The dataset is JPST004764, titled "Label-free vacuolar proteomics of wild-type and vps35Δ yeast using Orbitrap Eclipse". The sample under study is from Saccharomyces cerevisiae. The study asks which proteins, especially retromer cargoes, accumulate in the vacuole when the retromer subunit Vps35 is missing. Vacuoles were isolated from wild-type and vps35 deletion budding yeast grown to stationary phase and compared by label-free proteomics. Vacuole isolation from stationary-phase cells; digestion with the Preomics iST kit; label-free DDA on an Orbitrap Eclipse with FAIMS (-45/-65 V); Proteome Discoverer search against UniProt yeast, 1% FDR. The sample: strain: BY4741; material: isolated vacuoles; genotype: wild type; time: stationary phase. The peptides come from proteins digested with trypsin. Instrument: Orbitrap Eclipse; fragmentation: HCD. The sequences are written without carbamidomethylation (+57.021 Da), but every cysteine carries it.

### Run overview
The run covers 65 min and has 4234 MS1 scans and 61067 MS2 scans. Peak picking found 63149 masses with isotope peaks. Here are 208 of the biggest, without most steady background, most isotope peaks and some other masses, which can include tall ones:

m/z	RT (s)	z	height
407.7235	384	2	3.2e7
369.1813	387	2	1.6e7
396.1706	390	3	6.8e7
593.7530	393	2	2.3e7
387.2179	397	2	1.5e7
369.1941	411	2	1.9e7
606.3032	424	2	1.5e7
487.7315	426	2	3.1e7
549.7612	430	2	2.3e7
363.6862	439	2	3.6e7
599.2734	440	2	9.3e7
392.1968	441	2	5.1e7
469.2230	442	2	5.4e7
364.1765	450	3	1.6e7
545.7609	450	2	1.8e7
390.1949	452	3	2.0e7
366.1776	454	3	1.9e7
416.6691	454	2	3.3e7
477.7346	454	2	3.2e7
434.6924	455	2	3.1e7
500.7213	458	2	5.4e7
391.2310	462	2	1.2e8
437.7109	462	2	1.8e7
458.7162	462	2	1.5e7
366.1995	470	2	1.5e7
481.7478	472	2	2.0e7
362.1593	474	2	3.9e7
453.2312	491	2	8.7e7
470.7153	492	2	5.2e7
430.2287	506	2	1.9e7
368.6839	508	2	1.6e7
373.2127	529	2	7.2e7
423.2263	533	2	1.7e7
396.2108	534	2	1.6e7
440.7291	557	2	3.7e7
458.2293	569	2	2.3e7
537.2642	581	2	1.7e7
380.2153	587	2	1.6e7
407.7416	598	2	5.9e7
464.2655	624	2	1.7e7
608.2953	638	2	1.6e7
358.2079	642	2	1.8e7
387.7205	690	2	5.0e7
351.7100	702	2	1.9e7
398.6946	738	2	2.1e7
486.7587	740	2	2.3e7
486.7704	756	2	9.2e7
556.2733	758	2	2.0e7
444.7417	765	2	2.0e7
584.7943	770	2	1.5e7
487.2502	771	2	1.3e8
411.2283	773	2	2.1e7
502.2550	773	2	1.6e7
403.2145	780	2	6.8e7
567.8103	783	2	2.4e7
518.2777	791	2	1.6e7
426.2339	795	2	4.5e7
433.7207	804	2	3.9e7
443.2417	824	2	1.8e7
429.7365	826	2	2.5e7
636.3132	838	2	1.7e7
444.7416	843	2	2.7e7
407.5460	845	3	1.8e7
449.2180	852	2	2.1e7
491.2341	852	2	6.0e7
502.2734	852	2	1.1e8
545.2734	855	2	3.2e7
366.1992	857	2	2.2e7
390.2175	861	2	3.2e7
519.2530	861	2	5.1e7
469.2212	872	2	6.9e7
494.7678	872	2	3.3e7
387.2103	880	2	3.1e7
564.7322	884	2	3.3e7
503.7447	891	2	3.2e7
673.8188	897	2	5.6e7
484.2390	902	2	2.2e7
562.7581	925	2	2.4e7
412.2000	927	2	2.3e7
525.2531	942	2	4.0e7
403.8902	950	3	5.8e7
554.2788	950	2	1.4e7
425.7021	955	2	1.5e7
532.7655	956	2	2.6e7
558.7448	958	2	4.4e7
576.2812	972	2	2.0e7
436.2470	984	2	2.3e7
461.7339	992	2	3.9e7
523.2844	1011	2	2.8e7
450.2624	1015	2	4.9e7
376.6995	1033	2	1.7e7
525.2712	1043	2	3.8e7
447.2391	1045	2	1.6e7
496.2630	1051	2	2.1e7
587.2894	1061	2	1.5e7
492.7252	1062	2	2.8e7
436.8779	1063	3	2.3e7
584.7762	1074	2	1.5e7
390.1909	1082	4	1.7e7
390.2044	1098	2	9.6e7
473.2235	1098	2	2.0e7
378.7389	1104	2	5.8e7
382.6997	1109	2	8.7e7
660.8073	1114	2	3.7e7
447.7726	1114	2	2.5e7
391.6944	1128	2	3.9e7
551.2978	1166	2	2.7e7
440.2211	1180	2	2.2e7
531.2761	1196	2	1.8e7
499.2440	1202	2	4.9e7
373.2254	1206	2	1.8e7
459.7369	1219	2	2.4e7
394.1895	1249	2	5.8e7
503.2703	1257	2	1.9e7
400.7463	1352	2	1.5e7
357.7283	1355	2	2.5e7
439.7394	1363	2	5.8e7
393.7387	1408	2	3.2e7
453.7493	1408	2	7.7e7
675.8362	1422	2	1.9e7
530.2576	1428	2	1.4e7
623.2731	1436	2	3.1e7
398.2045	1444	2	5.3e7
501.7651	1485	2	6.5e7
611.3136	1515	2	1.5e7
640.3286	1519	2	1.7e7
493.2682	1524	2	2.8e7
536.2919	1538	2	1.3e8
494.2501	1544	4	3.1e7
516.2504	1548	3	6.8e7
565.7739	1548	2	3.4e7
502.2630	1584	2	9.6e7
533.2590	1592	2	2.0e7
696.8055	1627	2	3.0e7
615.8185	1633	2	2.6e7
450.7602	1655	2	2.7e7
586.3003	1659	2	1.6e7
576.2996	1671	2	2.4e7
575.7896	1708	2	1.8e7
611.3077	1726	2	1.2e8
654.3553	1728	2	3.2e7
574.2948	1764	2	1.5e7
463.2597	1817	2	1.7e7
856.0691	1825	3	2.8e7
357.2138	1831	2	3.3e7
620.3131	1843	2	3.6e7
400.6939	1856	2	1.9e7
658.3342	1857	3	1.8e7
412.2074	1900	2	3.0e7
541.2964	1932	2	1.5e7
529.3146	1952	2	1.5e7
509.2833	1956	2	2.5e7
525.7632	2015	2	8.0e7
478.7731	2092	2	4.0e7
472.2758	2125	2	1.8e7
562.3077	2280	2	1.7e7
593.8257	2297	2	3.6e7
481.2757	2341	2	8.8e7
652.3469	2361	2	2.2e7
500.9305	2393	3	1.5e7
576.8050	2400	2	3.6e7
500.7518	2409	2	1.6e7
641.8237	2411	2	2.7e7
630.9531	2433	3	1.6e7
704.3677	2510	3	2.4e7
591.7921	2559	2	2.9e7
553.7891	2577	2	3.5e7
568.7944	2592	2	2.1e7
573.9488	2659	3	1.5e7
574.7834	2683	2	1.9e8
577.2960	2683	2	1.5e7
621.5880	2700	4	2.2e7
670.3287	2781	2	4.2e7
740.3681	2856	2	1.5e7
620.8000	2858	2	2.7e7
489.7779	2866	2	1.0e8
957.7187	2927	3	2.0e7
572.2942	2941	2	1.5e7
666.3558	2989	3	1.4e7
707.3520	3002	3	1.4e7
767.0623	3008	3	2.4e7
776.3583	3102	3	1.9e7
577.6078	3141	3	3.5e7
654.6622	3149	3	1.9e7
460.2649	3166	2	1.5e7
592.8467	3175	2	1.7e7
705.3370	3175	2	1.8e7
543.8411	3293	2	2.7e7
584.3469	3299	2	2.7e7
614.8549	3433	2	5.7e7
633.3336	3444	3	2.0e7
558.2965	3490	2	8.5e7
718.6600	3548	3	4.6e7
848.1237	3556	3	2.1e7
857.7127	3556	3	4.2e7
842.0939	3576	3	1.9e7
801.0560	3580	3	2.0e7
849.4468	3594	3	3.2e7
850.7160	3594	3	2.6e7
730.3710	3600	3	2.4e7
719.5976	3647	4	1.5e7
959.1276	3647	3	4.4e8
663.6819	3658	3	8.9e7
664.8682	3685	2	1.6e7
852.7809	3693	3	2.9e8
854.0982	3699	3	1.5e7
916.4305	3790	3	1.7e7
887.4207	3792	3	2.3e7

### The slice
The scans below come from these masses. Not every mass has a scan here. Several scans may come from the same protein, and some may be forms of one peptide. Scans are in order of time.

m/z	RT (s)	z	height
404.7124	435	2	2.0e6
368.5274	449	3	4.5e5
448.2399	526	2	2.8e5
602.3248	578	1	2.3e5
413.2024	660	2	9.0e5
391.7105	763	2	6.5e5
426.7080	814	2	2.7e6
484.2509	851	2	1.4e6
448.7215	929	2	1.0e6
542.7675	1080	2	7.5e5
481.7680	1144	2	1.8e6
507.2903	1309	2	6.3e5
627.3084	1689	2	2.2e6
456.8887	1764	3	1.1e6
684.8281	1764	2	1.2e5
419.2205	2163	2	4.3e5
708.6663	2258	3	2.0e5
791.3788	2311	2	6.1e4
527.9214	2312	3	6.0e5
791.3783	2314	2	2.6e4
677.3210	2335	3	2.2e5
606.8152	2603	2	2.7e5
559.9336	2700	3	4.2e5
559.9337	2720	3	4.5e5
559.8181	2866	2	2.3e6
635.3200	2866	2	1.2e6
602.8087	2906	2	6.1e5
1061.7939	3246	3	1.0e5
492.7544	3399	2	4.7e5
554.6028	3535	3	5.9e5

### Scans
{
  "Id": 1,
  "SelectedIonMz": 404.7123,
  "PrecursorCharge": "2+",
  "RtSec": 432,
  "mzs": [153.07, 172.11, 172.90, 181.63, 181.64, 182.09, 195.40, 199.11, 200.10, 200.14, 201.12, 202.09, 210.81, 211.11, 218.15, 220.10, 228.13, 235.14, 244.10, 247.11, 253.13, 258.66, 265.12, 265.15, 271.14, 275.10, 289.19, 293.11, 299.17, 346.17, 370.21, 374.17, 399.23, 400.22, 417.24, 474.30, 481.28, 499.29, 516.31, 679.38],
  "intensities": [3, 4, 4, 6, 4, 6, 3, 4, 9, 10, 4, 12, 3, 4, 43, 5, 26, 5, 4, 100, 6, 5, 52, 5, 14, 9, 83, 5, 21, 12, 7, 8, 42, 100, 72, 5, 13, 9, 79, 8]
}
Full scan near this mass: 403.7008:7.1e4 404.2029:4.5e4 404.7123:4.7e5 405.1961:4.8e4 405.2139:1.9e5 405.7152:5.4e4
Ions assigned:
- internal QA-CO, 172.11
- internal QA, 200.10
- y2-H2O, 200.14
- y2-NH3, 201.12
- y2, 218.15
- internal VQ, 228.13
- y5++, 258.66
- a2, 265.12
- internal QAA, 271.14
- b2-H2O, 275.10
- y3, 289.19
- b2, 293.11
- internal VQA, 299.17
- internal VQAA, 370.21
- b3-H2O, 374.17
- y4-H2O, 399.23
- y4-NH3, 400.22
- y4, 417.24
- y5-NH3, 499.29
- y5, 516.31
- y6, 679.38
Putative peptide: EYVQAAK (99%)
From: NADPH dehydrogenase 2 (OYE2, Q03558)

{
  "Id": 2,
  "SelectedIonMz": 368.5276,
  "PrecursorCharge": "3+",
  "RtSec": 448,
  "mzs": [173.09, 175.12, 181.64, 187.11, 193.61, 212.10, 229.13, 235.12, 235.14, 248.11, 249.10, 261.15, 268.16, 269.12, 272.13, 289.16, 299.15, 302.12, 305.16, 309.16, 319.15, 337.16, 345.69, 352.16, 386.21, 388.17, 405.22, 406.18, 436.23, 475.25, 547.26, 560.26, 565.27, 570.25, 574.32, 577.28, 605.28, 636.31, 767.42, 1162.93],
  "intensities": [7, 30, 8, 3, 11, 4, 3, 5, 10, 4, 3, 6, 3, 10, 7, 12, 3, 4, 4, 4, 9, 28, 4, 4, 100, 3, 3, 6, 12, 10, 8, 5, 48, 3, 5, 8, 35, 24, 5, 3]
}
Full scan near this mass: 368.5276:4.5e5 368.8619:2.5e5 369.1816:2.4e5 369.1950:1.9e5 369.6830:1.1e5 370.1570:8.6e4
Ions assigned:
- y1, 175.12
- y3++, 193.61
- internal PN, 212.10
- internal HP, 235.12
- internal PGN, 269.12
- y2-NH3, 272.13
- y2, 289.16
- a3, 309.16
- b3-H2O, 319.15
- b3, 337.16
- y3, 386.21
- internal HPGN, 406.18
- a6, 577.28
- b6, 605.28
- y7, 767.42
Putative peptide: AQHPGNIPNR (99%)
From: NADPH dehydrogenase 2 (OYE2, Q03558)

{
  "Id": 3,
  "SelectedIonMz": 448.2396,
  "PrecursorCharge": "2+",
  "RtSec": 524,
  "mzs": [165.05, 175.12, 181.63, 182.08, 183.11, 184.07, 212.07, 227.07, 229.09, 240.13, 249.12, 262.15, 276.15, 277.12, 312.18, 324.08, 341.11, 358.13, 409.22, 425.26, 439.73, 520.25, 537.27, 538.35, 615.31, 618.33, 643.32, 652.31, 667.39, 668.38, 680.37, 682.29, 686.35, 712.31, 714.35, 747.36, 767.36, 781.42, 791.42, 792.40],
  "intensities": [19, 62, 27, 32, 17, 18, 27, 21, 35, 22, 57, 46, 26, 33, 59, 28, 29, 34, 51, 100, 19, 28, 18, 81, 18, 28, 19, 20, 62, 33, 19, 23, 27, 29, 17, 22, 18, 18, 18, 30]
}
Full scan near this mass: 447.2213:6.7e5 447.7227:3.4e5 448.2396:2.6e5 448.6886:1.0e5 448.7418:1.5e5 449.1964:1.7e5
Ions assigned:
- y1, 175.12
- b2-NH3, 212.07
- b2, 229.09
- y2, 312.18
- b3-NH3, 341.11
- b3, 358.13
- y3, 425.26
- precursor-NH3++, 439.73
- y4, 538.35
- y5, 667.39
Putative peptide: NNELLHR (99%)
From: NADPH dehydrogenase 2 (OYE2, Q03558)

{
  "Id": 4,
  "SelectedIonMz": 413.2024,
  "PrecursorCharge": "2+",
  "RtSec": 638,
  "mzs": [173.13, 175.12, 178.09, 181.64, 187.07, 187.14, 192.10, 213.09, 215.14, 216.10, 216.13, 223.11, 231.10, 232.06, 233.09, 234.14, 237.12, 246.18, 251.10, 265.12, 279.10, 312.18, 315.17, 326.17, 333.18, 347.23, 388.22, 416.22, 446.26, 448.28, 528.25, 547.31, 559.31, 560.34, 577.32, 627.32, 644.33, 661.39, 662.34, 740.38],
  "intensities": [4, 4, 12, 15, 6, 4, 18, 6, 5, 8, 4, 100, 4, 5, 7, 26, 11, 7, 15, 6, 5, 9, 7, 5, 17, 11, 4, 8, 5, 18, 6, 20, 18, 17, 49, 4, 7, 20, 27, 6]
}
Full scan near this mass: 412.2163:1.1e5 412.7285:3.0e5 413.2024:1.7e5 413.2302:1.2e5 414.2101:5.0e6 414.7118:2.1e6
Ions assigned:
- a2, 251.10
- b2, 279.10
- y3-H2O, 315.17
- y3, 333.18
- y4, 446.26
- y5, 547.31
- y6-H2O, 644.33
- y6, 662.34
Putative peptide: YDTLGEK (98%)
From: Long-chain-fatty-acid--CoA ligase 1 (FAA1, P30624)

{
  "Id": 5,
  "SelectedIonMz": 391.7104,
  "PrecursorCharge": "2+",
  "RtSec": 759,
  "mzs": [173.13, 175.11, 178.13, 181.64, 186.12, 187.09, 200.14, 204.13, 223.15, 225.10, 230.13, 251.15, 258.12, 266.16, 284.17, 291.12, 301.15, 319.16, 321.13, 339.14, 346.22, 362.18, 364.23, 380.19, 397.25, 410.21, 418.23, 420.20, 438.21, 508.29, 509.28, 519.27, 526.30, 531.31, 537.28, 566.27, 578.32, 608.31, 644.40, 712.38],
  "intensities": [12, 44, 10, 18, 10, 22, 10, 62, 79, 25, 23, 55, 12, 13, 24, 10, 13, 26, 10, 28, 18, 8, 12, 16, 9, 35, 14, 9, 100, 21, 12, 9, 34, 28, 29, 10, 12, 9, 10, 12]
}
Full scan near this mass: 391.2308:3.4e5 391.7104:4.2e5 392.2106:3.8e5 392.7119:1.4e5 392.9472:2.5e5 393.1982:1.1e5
Ions assigned:
- y2, 175.11
- b2, 225.10
- internal SNV, 301.15
- b3-H2O, 321.13
- b3, 339.14
- a4, 410.21
- b4-H2O, 420.20
- b4, 438.21
- a5, 509.28
- b5-H2O, 519.27
- b5, 537.28
- b6, 608.31
Putative peptide: HSNVVAGV (98%)
From: Long-chain-fatty-acid--CoA ligase 1 (FAA1, P30624)

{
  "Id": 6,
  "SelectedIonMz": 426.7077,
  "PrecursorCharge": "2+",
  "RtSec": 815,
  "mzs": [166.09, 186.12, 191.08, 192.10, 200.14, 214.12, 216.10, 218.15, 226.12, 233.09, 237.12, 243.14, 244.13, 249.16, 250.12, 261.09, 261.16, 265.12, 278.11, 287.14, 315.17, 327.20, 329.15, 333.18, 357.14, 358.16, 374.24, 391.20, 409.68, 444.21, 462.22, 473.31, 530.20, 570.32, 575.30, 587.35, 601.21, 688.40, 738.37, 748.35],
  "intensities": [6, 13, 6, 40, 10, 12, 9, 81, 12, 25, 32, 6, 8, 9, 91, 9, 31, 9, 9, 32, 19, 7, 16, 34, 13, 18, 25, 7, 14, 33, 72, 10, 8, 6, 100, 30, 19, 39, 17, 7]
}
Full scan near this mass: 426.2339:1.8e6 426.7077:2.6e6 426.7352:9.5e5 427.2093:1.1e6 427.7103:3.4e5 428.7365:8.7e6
Ions assigned:
- y2-H2O, 200.14
- y2, 218.15
- a2, 250.12
- b2-NH3, 261.09
- b2, 278.11
- y3-H2O, 315.17
- y3, 333.18
- internal LED, 358.16
- b3, 391.20
- y4-H2O, 444.21
- y4, 462.22
- y5, 575.30
- y6, 738.37
Putative peptide: NYLEDAK (99%)
From: Long-chain-fatty-acid--CoA ligase 1 (FAA1, P30624)

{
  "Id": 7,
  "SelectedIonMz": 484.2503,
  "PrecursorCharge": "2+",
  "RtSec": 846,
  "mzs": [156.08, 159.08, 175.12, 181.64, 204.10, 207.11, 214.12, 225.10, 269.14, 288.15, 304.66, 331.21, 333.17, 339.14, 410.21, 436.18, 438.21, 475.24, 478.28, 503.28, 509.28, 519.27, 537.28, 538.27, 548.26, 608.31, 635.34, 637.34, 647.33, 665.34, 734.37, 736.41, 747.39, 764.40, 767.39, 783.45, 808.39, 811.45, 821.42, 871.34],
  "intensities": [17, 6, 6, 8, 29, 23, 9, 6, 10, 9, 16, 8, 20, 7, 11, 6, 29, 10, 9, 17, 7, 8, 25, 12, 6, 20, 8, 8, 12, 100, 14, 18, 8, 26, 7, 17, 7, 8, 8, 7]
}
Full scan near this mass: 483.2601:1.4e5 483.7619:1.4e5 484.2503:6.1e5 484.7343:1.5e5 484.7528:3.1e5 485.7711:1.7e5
Compared with scan 5, this peptide measures about 185.08 Da heavier. Shared peaks include that scan's b2, b3, b4, b5 and b6.
Ions assigned:
- y3, 204.10
- internal NV, 214.12
- b2, 225.10
- b5++, 269.14
- b6++, 304.66
- b7++, 333.17
- b3, 339.14
- a4, 410.21
- b4, 438.21
- precursor-H2O++, 475.24
- a5, 509.28
- b5-H2O, 519.27
- b5, 537.28
- b6, 608.31
- a7, 637.34
- b7, 665.34
- a8, 736.41
- b8, 764.40
- b9, 821.42
Putative peptide: HSNVVAGVGGA (99%)
From: Long-chain-fatty-acid--CoA ligase 1 (FAA1, P30624)

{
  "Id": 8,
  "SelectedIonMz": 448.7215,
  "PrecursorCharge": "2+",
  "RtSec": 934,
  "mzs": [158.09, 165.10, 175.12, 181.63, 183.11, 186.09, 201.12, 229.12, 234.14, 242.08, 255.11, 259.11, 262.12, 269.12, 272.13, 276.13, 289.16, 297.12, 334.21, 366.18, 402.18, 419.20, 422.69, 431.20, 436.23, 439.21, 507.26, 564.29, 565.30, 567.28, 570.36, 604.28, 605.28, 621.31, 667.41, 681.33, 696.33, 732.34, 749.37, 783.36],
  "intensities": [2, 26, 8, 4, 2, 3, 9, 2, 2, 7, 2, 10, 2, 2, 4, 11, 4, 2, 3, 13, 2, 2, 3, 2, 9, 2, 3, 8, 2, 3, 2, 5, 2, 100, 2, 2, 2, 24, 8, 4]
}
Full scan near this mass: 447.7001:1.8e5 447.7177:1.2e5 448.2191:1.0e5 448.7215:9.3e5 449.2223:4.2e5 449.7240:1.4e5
Ions assigned:
- y1-NH3, 158.09
- y1, 175.12
- internal QG, 186.09
- b2-NH3, 259.11
- internal FN, 262.12
- y2-NH3, 272.13
- b2, 276.13
- y2, 289.16
- y3-NH3, 419.20
- y3, 436.23
- y4, 507.26
- y5, 564.29
- y6-NH3, 604.28
- y6, 621.31
- y7-NH3, 732.34
- y7, 749.37
Putative peptide: FQGGAFNR (99%)
From: Vacuolar segregation protein 7 (VAC7, P53950)

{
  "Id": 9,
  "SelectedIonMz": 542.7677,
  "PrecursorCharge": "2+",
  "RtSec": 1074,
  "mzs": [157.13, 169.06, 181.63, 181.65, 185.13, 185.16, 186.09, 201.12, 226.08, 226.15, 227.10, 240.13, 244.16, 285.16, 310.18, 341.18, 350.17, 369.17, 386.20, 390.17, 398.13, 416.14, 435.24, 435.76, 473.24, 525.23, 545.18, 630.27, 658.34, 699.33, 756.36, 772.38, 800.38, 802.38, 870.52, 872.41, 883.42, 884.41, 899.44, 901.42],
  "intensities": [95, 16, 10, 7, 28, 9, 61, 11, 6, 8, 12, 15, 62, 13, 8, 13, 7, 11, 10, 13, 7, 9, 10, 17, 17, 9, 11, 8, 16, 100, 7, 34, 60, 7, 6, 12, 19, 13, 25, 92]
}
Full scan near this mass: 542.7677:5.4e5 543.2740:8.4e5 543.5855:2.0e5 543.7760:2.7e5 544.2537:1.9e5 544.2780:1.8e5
Ions assigned:
- b2-NH3, 169.06
- b2, 186.09
- b3, 285.16
- y2, 310.18
- y5++, 350.17
- b4-NH3, 369.17
- b4, 386.20
- internal PEY, 390.17
- y3, 473.24
- y5, 699.33
- y6, 800.38
- y7, 899.44
Putative peptide: ANVTPEYYK (99%)
From: Long-chain-fatty-acid--CoA ligase 1 (FAA1, P30624)

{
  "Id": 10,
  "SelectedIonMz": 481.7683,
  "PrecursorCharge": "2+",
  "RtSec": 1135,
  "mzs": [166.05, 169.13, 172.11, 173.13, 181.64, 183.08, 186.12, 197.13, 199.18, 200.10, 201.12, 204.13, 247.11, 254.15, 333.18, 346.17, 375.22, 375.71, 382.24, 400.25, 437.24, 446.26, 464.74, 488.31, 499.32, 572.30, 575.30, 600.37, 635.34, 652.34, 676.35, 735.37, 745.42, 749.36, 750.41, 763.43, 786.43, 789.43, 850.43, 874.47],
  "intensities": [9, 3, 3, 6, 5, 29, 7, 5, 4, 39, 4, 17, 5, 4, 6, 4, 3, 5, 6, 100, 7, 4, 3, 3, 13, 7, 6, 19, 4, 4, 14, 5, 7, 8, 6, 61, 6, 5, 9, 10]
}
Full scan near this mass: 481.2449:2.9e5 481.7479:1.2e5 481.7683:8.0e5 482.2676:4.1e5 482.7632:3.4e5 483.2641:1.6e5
Ions assigned:
- internal VP-CO, 169.13
- a2, 172.11
- internal TV-CO, 173.13
- b2-NH3, 183.08
- y2-H2O, 186.12
- internal VP, 197.13
- b2, 200.10
- internal TV, 201.12
- y2, 204.13
- internal PVG, 254.15
- y4-H2O, 382.24
- y4, 400.25
- y8-H2O++, 437.24
- y5, 499.32
- y6, 600.37
- y7-H2O, 745.42
- y7, 763.43
- y8-NH3, 874.47
Putative peptide: AQYTVPVGK (99%)
From: Long-chain-fatty-acid--CoA ligase 1 (FAA1, P30624)

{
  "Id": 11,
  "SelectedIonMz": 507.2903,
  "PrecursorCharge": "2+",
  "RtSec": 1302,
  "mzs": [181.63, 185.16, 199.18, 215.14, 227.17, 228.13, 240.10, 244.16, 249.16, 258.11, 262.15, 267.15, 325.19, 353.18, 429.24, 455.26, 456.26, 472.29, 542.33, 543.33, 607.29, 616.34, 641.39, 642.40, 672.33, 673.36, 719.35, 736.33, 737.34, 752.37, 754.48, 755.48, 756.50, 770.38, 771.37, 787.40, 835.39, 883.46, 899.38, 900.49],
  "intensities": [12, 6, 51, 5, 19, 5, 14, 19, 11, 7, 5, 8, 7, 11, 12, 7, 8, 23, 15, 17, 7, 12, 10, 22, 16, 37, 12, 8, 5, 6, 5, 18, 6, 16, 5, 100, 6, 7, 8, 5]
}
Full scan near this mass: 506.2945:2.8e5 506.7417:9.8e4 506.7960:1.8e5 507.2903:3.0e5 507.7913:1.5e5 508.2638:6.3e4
Ions assigned:
- a2, 199.18
- b2, 227.17
- internal LN, 228.13
- y2, 262.15
- b5, 455.26
- y4, 472.29
- y6, 616.34
- y7, 673.36
- y8-NH3, 770.38
- y8, 787.40
- y9-NH3, 883.46
- y9, 900.49
Putative peptide: LLNGGSPISR (99%)
From: Long-chain-fatty-acid--CoA ligase 1 (FAA1, P30624)

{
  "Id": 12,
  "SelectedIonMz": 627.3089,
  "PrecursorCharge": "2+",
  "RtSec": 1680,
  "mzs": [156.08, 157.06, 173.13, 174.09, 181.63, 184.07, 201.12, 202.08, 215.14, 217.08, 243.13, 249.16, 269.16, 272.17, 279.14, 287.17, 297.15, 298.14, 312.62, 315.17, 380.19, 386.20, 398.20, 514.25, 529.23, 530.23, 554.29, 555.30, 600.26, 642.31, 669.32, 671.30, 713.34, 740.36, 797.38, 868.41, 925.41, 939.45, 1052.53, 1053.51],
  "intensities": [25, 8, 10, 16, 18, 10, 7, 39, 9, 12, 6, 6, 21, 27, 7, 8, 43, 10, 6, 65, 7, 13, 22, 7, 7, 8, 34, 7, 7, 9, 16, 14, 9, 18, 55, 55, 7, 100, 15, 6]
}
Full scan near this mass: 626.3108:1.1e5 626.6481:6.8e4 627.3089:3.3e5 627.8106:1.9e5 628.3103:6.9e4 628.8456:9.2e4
Ions assigned:
- y1, 156.08
- internal SI-CO, 173.13
- a2, 174.09
- b2-H2O, 184.07
- internal SI, 201.12
- b2, 202.08
- y2, 269.16
- a3, 287.17
- b3-H2O, 297.15
- b3-NH3, 298.14
- b3, 315.17
- y3-H2O, 380.19
- b4, 386.20
- y3, 398.20
- y5, 554.29
- y6, 669.32
- y7, 740.36
- y8, 797.38
- y9, 868.41
- y10, 939.45
- y11, 1052.53
Putative peptide: NSIAAGADGVEIH (99%)
From: NADPH dehydrogenase 2 (OYE2, Q03558) (or a close relative)

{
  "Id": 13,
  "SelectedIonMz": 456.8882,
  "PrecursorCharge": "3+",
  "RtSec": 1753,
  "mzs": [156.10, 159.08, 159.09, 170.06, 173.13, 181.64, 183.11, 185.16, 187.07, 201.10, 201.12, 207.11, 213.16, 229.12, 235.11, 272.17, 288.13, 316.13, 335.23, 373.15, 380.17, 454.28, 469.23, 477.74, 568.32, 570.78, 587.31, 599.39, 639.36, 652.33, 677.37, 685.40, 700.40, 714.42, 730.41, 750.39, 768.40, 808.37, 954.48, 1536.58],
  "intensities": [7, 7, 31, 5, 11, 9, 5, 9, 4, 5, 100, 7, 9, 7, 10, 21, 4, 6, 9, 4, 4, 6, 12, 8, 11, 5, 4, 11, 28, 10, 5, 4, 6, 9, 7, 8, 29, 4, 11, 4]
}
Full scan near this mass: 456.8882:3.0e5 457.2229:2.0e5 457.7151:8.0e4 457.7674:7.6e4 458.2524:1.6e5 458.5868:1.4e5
Ions assigned:
- internal GE-CO, 159.08
- imm(W), 159.09
- internal GE, 187.07
- a2, 201.12
- b2, 229.12
- internal GEW, 373.15
- internal ANGH, 380.17
- y4, 454.28
- y8-NH3++, 469.23
- y8++, 477.74
- y5, 568.32
- y10++, 570.78
- y6, 639.36
- y7-H2O, 750.39
- y7, 768.40
- y8, 954.48
Putative peptide: DIGEWEANGHLK (99%)
From: Long-chain-fatty-acid--CoA ligase 1 (FAA1, P30624)

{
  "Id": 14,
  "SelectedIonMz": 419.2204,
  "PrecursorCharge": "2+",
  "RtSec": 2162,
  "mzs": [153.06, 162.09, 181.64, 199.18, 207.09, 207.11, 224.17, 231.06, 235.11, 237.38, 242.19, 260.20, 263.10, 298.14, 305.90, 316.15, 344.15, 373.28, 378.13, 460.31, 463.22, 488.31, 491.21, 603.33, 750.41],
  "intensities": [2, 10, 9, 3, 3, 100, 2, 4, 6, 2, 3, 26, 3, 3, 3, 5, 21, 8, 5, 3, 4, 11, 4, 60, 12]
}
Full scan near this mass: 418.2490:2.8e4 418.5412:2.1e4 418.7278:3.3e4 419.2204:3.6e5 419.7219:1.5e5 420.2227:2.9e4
Ions assigned:
- a2, 207.11
- internal DD, 231.06
- b2, 235.11
- y2-H2O, 242.19
- y2, 260.20
- internal FD, 263.10
- internal DDI, 344.15
- y3, 373.28
- internal FDD, 378.13
- y4, 488.31
- internal FDDI, 491.21
- y5, 603.33
- y6, 750.41
Putative peptide: SFDDILK (99%)
From: Long-chain-fatty-acid--CoA ligase 1 (FAA1, P30624)

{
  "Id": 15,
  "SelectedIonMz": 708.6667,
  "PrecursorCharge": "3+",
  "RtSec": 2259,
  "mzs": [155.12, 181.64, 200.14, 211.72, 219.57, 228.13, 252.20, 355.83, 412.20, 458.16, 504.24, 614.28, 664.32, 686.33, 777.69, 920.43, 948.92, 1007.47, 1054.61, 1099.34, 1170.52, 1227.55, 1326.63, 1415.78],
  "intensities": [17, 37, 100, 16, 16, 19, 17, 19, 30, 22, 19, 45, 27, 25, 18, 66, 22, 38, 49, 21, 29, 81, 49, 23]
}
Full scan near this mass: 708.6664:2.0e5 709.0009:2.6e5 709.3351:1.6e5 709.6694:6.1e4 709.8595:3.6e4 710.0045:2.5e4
Ions assigned:
- a2, 200.14
- b2, 228.13
- y6++, 412.20
- internal NNND, 458.16
- y8++, 504.24
- y10++, 614.28
- y5, 686.33
- y7, 920.43
- y16++, 948.92
- y8, 1007.47
- y9, 1170.52
- y10, 1227.55
- y11, 1326.63
Putative peptide: NINNNDIVGYSPHNFYSR (90%)
From: Vacuolar segregation protein 7 (VAC7, P53950)

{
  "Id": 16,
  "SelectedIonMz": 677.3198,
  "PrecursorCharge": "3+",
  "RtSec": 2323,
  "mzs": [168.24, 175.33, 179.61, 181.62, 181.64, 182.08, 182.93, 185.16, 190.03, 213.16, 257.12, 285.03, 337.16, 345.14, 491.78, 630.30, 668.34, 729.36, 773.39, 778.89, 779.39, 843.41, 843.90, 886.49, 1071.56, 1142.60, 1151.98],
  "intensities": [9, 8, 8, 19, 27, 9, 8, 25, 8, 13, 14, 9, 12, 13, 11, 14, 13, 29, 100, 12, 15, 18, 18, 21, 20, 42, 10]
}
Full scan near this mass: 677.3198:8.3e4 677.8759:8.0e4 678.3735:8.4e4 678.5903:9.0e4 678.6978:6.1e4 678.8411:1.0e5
Ions assigned:
- y1, 182.08
- b3, 337.16
- y2, 345.14
- b13++, 729.36
- b14++, 778.89
- b14++ isotope, 779.39
- b15++, 843.41
Putative peptide: AQHPGNIPNRDWAVEYY (90%)
From: NADPH dehydrogenase 2 (OYE2, Q03558)

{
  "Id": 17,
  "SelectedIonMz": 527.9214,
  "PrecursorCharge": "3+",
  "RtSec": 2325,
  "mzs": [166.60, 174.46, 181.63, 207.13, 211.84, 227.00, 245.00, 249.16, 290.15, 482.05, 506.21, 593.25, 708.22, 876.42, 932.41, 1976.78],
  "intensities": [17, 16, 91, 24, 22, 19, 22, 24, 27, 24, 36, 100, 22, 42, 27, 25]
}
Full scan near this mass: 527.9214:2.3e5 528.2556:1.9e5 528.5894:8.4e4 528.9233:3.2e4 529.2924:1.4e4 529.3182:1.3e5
Ions assigned:
- a2, 249.16
- y2, 290.15
- y4, 506.21
- y5, 593.25
- b7, 876.42
Putative peptide: YIIHFDSISSEDR (90%)
From: Long-chain-fatty-acid--CoA ligase 1 (FAA1, P30624)

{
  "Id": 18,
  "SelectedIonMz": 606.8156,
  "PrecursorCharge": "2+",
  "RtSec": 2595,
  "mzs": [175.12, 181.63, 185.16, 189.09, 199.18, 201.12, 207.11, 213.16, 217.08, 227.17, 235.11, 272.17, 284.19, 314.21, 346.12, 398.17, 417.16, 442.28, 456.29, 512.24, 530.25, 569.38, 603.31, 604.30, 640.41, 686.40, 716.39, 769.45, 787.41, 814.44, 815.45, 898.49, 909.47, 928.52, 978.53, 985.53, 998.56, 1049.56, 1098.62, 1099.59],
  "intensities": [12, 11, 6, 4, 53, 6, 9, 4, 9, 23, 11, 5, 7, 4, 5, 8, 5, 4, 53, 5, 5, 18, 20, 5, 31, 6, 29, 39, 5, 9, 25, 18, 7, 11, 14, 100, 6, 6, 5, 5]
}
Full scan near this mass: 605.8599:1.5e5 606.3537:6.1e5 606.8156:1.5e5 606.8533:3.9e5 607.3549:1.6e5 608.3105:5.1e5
Ions assigned:
- y1, 175.12
- a2, 207.11
- b2, 235.11
- b3, 398.17
- y5, 603.31
- y6, 716.39
- y7, 815.45
- b8, 909.47
- y8, 978.53
- y9, 1049.56
Putative peptide: YAYVLGELER (99%)
From: NADPH dehydrogenase 2 (OYE2, Q03558)

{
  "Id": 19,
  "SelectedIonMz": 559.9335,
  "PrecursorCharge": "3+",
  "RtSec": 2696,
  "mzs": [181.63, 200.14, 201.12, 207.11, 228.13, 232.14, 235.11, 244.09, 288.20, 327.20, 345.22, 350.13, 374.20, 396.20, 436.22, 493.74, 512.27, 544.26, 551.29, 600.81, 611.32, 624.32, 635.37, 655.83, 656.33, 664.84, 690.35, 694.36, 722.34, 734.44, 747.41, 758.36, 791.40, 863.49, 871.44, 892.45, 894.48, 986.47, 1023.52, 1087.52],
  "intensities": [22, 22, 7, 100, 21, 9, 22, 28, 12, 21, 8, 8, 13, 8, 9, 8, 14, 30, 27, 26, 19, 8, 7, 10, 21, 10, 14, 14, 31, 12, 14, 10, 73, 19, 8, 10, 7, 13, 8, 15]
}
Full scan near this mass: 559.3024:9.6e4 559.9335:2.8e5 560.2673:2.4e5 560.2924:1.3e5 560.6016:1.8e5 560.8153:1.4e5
Ions assigned:
- a2, 207.11
- y2, 232.14
- b2, 235.11
- internal DQ, 244.09
- y3, 345.22
- b3, 350.13
- y7++, 436.22
- y8++, 493.74
- y9-CH4SO++, 512.27
- y9++, 544.26
- y10++, 600.81
- y5, 611.32
- y11-H2O++, 655.83
- y11-NH3++, 656.33
- y11++, 664.84
- y12-CH4SO++, 690.35
- y6-CH4SO, 694.36
- y12++, 722.34
- y6, 758.36
- y7, 871.44
- y8, 986.47
- y9-CH4SO, 1023.52
- y9, 1087.52
Putative peptide: SFDQLTDIM[+15.9949]HEIGR (99%)
From: Long-chain-fatty-acid--CoA ligase 1 (FAA1, P30624)

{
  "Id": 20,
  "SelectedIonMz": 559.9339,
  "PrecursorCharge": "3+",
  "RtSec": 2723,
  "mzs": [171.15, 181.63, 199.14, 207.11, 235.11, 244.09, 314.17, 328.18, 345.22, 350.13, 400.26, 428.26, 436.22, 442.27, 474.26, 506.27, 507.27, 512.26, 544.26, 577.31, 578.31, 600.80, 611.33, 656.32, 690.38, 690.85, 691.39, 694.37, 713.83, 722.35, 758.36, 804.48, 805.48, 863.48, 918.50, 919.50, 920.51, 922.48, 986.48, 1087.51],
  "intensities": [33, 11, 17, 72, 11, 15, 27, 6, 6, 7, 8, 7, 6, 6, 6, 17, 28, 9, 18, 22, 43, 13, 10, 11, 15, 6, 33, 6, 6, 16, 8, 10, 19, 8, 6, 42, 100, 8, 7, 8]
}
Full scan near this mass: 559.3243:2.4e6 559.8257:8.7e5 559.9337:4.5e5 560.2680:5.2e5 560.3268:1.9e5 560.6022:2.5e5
Same precursor as scan 19 and at about the same time. The peaks in common include that scan's y5, y6, y7++, y8, y9, y9++, y10++ and y12++.
Ions assigned:
- a2, 207.11
- b2, 235.11
- y3, 345.22
- b3, 350.13
- y7++, 436.22
- y4, 474.26
- y9-CH4SO++, 512.26
- y9++, 544.26
- y10++, 600.80
- y5, 611.33
- y11-NH3++, 656.32
- y6-CH4SO, 694.37
- y12-NH3++, 713.83
- y12++, 722.35
- y6, 758.36
- y8, 986.48
- y9, 1087.51
Putative peptide: SFDQLTDIM[+15.9949]HEIGR (99%)
From: Long-chain-fatty-acid--CoA ligase 1 (FAA1, P30624)

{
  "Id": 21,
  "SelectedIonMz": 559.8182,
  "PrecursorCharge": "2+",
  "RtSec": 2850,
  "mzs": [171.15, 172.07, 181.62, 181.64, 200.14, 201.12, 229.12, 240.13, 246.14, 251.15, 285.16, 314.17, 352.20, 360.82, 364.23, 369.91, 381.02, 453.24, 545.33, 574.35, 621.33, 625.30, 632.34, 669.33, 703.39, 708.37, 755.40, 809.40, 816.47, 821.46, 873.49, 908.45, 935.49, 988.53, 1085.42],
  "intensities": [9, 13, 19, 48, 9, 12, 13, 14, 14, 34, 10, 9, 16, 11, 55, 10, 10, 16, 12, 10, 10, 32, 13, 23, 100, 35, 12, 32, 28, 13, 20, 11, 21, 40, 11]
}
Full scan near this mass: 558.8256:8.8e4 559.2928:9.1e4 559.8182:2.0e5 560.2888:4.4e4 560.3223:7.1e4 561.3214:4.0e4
Ions assigned:
- internal GN, 172.07
- y2-NH3, 229.12
- y2, 246.14
- b2, 251.15
- y3-H2O, 285.16
- b8++, 352.20
- b3, 364.23
- internal PGGGAL, 453.24
- b8, 703.39
- y9, 755.40
- b9, 816.47
- b10, 873.49
- y11-NH3, 988.53
Putative peptide: LHIPGGGALGNL (99%)
From: Long-chain-fatty-acid--CoA ligase 1 (FAA1, P30624)

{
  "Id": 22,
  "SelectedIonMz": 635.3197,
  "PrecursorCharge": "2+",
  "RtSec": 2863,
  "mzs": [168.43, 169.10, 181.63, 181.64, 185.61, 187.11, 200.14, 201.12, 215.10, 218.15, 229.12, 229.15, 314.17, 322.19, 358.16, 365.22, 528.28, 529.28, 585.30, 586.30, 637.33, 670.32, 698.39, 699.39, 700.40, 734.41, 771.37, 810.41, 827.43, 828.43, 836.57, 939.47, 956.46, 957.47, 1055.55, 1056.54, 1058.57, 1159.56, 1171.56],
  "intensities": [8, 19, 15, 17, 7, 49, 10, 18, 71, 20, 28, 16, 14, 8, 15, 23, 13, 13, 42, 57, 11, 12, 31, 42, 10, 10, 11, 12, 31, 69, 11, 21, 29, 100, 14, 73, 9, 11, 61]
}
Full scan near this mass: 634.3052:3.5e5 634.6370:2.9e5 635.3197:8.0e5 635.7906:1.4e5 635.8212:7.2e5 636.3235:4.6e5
Ions assigned:
- a2, 187.11
- y2-H2O, 200.14
- y2-NH3, 201.12
- b2, 215.10
- y2, 218.15
- b3, 314.17
- internal VEE, 358.16
- y3, 365.22
- y4, 528.28
- y5, 585.30
- y6, 698.39
- y7-NH3, 810.41
- y7, 827.43
- y8, 956.46
- y9, 1055.55
Putative peptide: VDVEELGYFAK (99%)
From: Long-chain-fatty-acid--CoA ligase 1 (FAA1, P30624)

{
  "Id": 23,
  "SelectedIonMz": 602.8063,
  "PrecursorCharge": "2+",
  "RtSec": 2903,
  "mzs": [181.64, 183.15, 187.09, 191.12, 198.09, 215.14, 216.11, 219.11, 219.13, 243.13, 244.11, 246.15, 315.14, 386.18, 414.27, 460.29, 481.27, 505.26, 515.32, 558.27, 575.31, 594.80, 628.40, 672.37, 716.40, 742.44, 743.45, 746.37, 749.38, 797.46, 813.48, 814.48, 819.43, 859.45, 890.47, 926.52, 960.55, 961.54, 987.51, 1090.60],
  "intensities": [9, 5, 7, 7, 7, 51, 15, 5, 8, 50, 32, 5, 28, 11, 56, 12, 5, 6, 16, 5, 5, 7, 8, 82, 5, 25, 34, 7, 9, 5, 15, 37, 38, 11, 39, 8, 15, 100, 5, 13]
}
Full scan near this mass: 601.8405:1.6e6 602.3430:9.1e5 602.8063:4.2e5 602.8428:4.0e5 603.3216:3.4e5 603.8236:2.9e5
Ions assigned:
- a2, 216.11
- b2, 244.11
- y2, 246.15
- b3, 315.14
- b4, 386.18
- y4, 460.29
- y5, 575.31
- y6, 672.37
- y7, 819.43
- y8, 890.47
Putative peptide: GWAAFPDTLAR (99%)
From: NADPH dehydrogenase 2 (OYE2, Q03558)

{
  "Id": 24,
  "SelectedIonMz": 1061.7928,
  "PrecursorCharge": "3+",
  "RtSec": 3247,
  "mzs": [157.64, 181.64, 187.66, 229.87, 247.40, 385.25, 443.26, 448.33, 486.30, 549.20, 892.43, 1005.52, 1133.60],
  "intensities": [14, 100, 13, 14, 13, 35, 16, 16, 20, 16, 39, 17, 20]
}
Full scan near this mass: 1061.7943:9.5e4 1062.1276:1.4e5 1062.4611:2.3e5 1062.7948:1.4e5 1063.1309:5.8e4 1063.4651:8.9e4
Ions assigned:
- y3, 385.25
- y4, 486.30
- y8, 1005.52
- y9, 1133.60
Putative peptide: SNNDYYDFM[+15.9949]VGNNTGNNNQLNEYTPLR (60%)
From: Vacuolar segregation protein 7 (VAC7, P53950), if the peptide is right

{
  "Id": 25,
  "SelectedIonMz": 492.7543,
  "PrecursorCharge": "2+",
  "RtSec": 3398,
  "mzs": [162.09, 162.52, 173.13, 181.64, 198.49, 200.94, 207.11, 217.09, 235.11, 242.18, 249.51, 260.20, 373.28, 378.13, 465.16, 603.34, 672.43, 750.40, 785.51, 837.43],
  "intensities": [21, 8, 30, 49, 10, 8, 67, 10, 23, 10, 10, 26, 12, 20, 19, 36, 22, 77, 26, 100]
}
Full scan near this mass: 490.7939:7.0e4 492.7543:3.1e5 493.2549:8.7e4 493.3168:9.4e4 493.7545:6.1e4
Relative to scan 14, the neutral mass is about 147.07 Da heavier. Recurring here: that scan's y2, y3, y5 and y6.
Ions assigned:
- a2, 207.11
- b2-H2O, 217.09
- b2, 235.11
- y2, 260.20
- y3, 373.28
- internal FDD, 378.13
- internal SFDD, 465.16
- y5, 603.34
- y6, 750.40
- y7, 837.43
Putative peptide: FSFDDILK (99%)
From: Long-chain-fatty-acid--CoA ligase 1 (FAA1, P30624)

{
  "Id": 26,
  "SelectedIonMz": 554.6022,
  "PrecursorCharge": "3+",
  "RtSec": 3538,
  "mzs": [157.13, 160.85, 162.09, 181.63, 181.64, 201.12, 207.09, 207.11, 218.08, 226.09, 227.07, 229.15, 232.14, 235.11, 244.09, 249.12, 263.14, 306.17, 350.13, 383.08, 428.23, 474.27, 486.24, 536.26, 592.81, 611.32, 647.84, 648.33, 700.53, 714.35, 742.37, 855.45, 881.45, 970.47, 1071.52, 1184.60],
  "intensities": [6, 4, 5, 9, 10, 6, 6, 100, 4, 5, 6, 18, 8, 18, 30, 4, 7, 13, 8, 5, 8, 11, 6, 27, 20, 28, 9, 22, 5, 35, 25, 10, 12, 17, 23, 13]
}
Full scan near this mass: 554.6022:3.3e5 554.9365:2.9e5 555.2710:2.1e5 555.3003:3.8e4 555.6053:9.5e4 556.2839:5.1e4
Against scan 19, this peptide measures about 15.99 Da lighter. Recurring here: that scan's b2, b3, y2 and y5. Moved by the same mass, divided by the ion's charge: that scan's y6 to 742.37, y7 to 855.45, y7++ to 428.23, y8 to 970.47, y9 to 1071.52.
Ions assigned:
- a2, 207.11
- y2, 232.14
- b2, 235.11
- internal DQ, 244.09
- y5++, 306.17
- b3, 350.13
- y7++, 428.23
- y4, 474.27
- y9++, 536.26
- y10++, 592.81
- y5, 611.32
- y11-NH3++, 648.33
- y12++, 714.35
- y6, 742.37
- y7, 855.45
- y8, 970.47
- y9, 1071.52
- y10, 1184.60
Putative peptide: SFDQLTDIMHEIGR (99%)
From: Long-chain-fatty-acid--CoA ligase 1 (FAA1, P30624)

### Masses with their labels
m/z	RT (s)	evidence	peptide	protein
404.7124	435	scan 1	EYVQAAK	OYE2
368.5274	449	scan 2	AQHPGNIPNR	OYE2
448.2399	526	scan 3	NNELLHR	OYE2
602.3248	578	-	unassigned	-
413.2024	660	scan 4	YDTLGEK	FAA1
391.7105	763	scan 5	HSNVVAGV	FAA1
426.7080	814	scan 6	NYLEDAK	FAA1
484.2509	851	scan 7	HSNVVAGVGGA	FAA1
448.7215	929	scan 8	FQGGAFNR	VAC7
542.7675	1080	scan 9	ANVTPEYYK	FAA1
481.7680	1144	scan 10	AQYTVPVGK	FAA1
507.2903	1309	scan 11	LLNGGSPISR	FAA1
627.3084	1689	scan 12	NSIAAGADGVEIH	OYE2 (or a close relative)
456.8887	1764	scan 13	DIGEWEANGHLK	FAA1
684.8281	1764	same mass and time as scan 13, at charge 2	DIGEWEANGHLK	FAA1
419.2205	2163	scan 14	SFDDILK	FAA1
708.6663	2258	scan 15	NINNNDIVGYSPHNFYSR	VAC7
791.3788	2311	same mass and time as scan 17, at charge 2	YIIHFDSISSEDR	FAA1
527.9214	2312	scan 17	YIIHFDSISSEDR	FAA1
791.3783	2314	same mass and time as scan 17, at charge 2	YIIHFDSISSEDR	FAA1
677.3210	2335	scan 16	AQHPGNIPNRDWAVEYY	OYE2
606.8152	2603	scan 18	YAYVLGELER	OYE2
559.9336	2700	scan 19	SFDQLTDIM[+15.9949]HEIGR	FAA1
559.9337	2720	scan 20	SFDQLTDIM[+15.9949]HEIGR	FAA1
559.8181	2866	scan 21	LHIPGGGALGNL	FAA1
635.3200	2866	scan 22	VDVEELGYFAK	FAA1
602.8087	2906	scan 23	GWAAFPDTLAR	OYE2
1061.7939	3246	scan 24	SNNDYYDFM[+15.9949]VGNNTGNNNQLNEYTPLR (uncertain)	VAC7, if the peptide is right
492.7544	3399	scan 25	FSFDDILK	FAA1
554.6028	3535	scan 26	SFDQLTDIMHEIGR	FAA1

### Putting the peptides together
- Scans 1, 2, 3, 12, 16, 18 and 23: 7 peptides of NADPH dehydrogenase 2 (OYE2, Q03558). These scans cover residues 25-31, 42-58, 120-130, 173-192 and 266-275 of its 400 residues. 1 of the peptides could also come from a close relative.
- Scans 4, 5, 6, 7, 9, 10, 11, 13, 14, 17, 19, 20, 21, 22, 25 and 26: 14 peptides of Long-chain-fatty-acid--CoA ligase 1 (FAA1, P30624). These scans cover residues 3-11, 101-114, 157-163, 199-211, 238-245, 284-294, 403-414, 430-439, 490-500, 511-519, 538-549 and 627-633 of its 700 residues.
- Scans 8 and 15: 2 peptides of Vacuolar segregation protein 7 (VAC7, P53950). These scans cover residues 893-910 and 1054-1061 of its 1165 residues. Scan 24 may belong here too.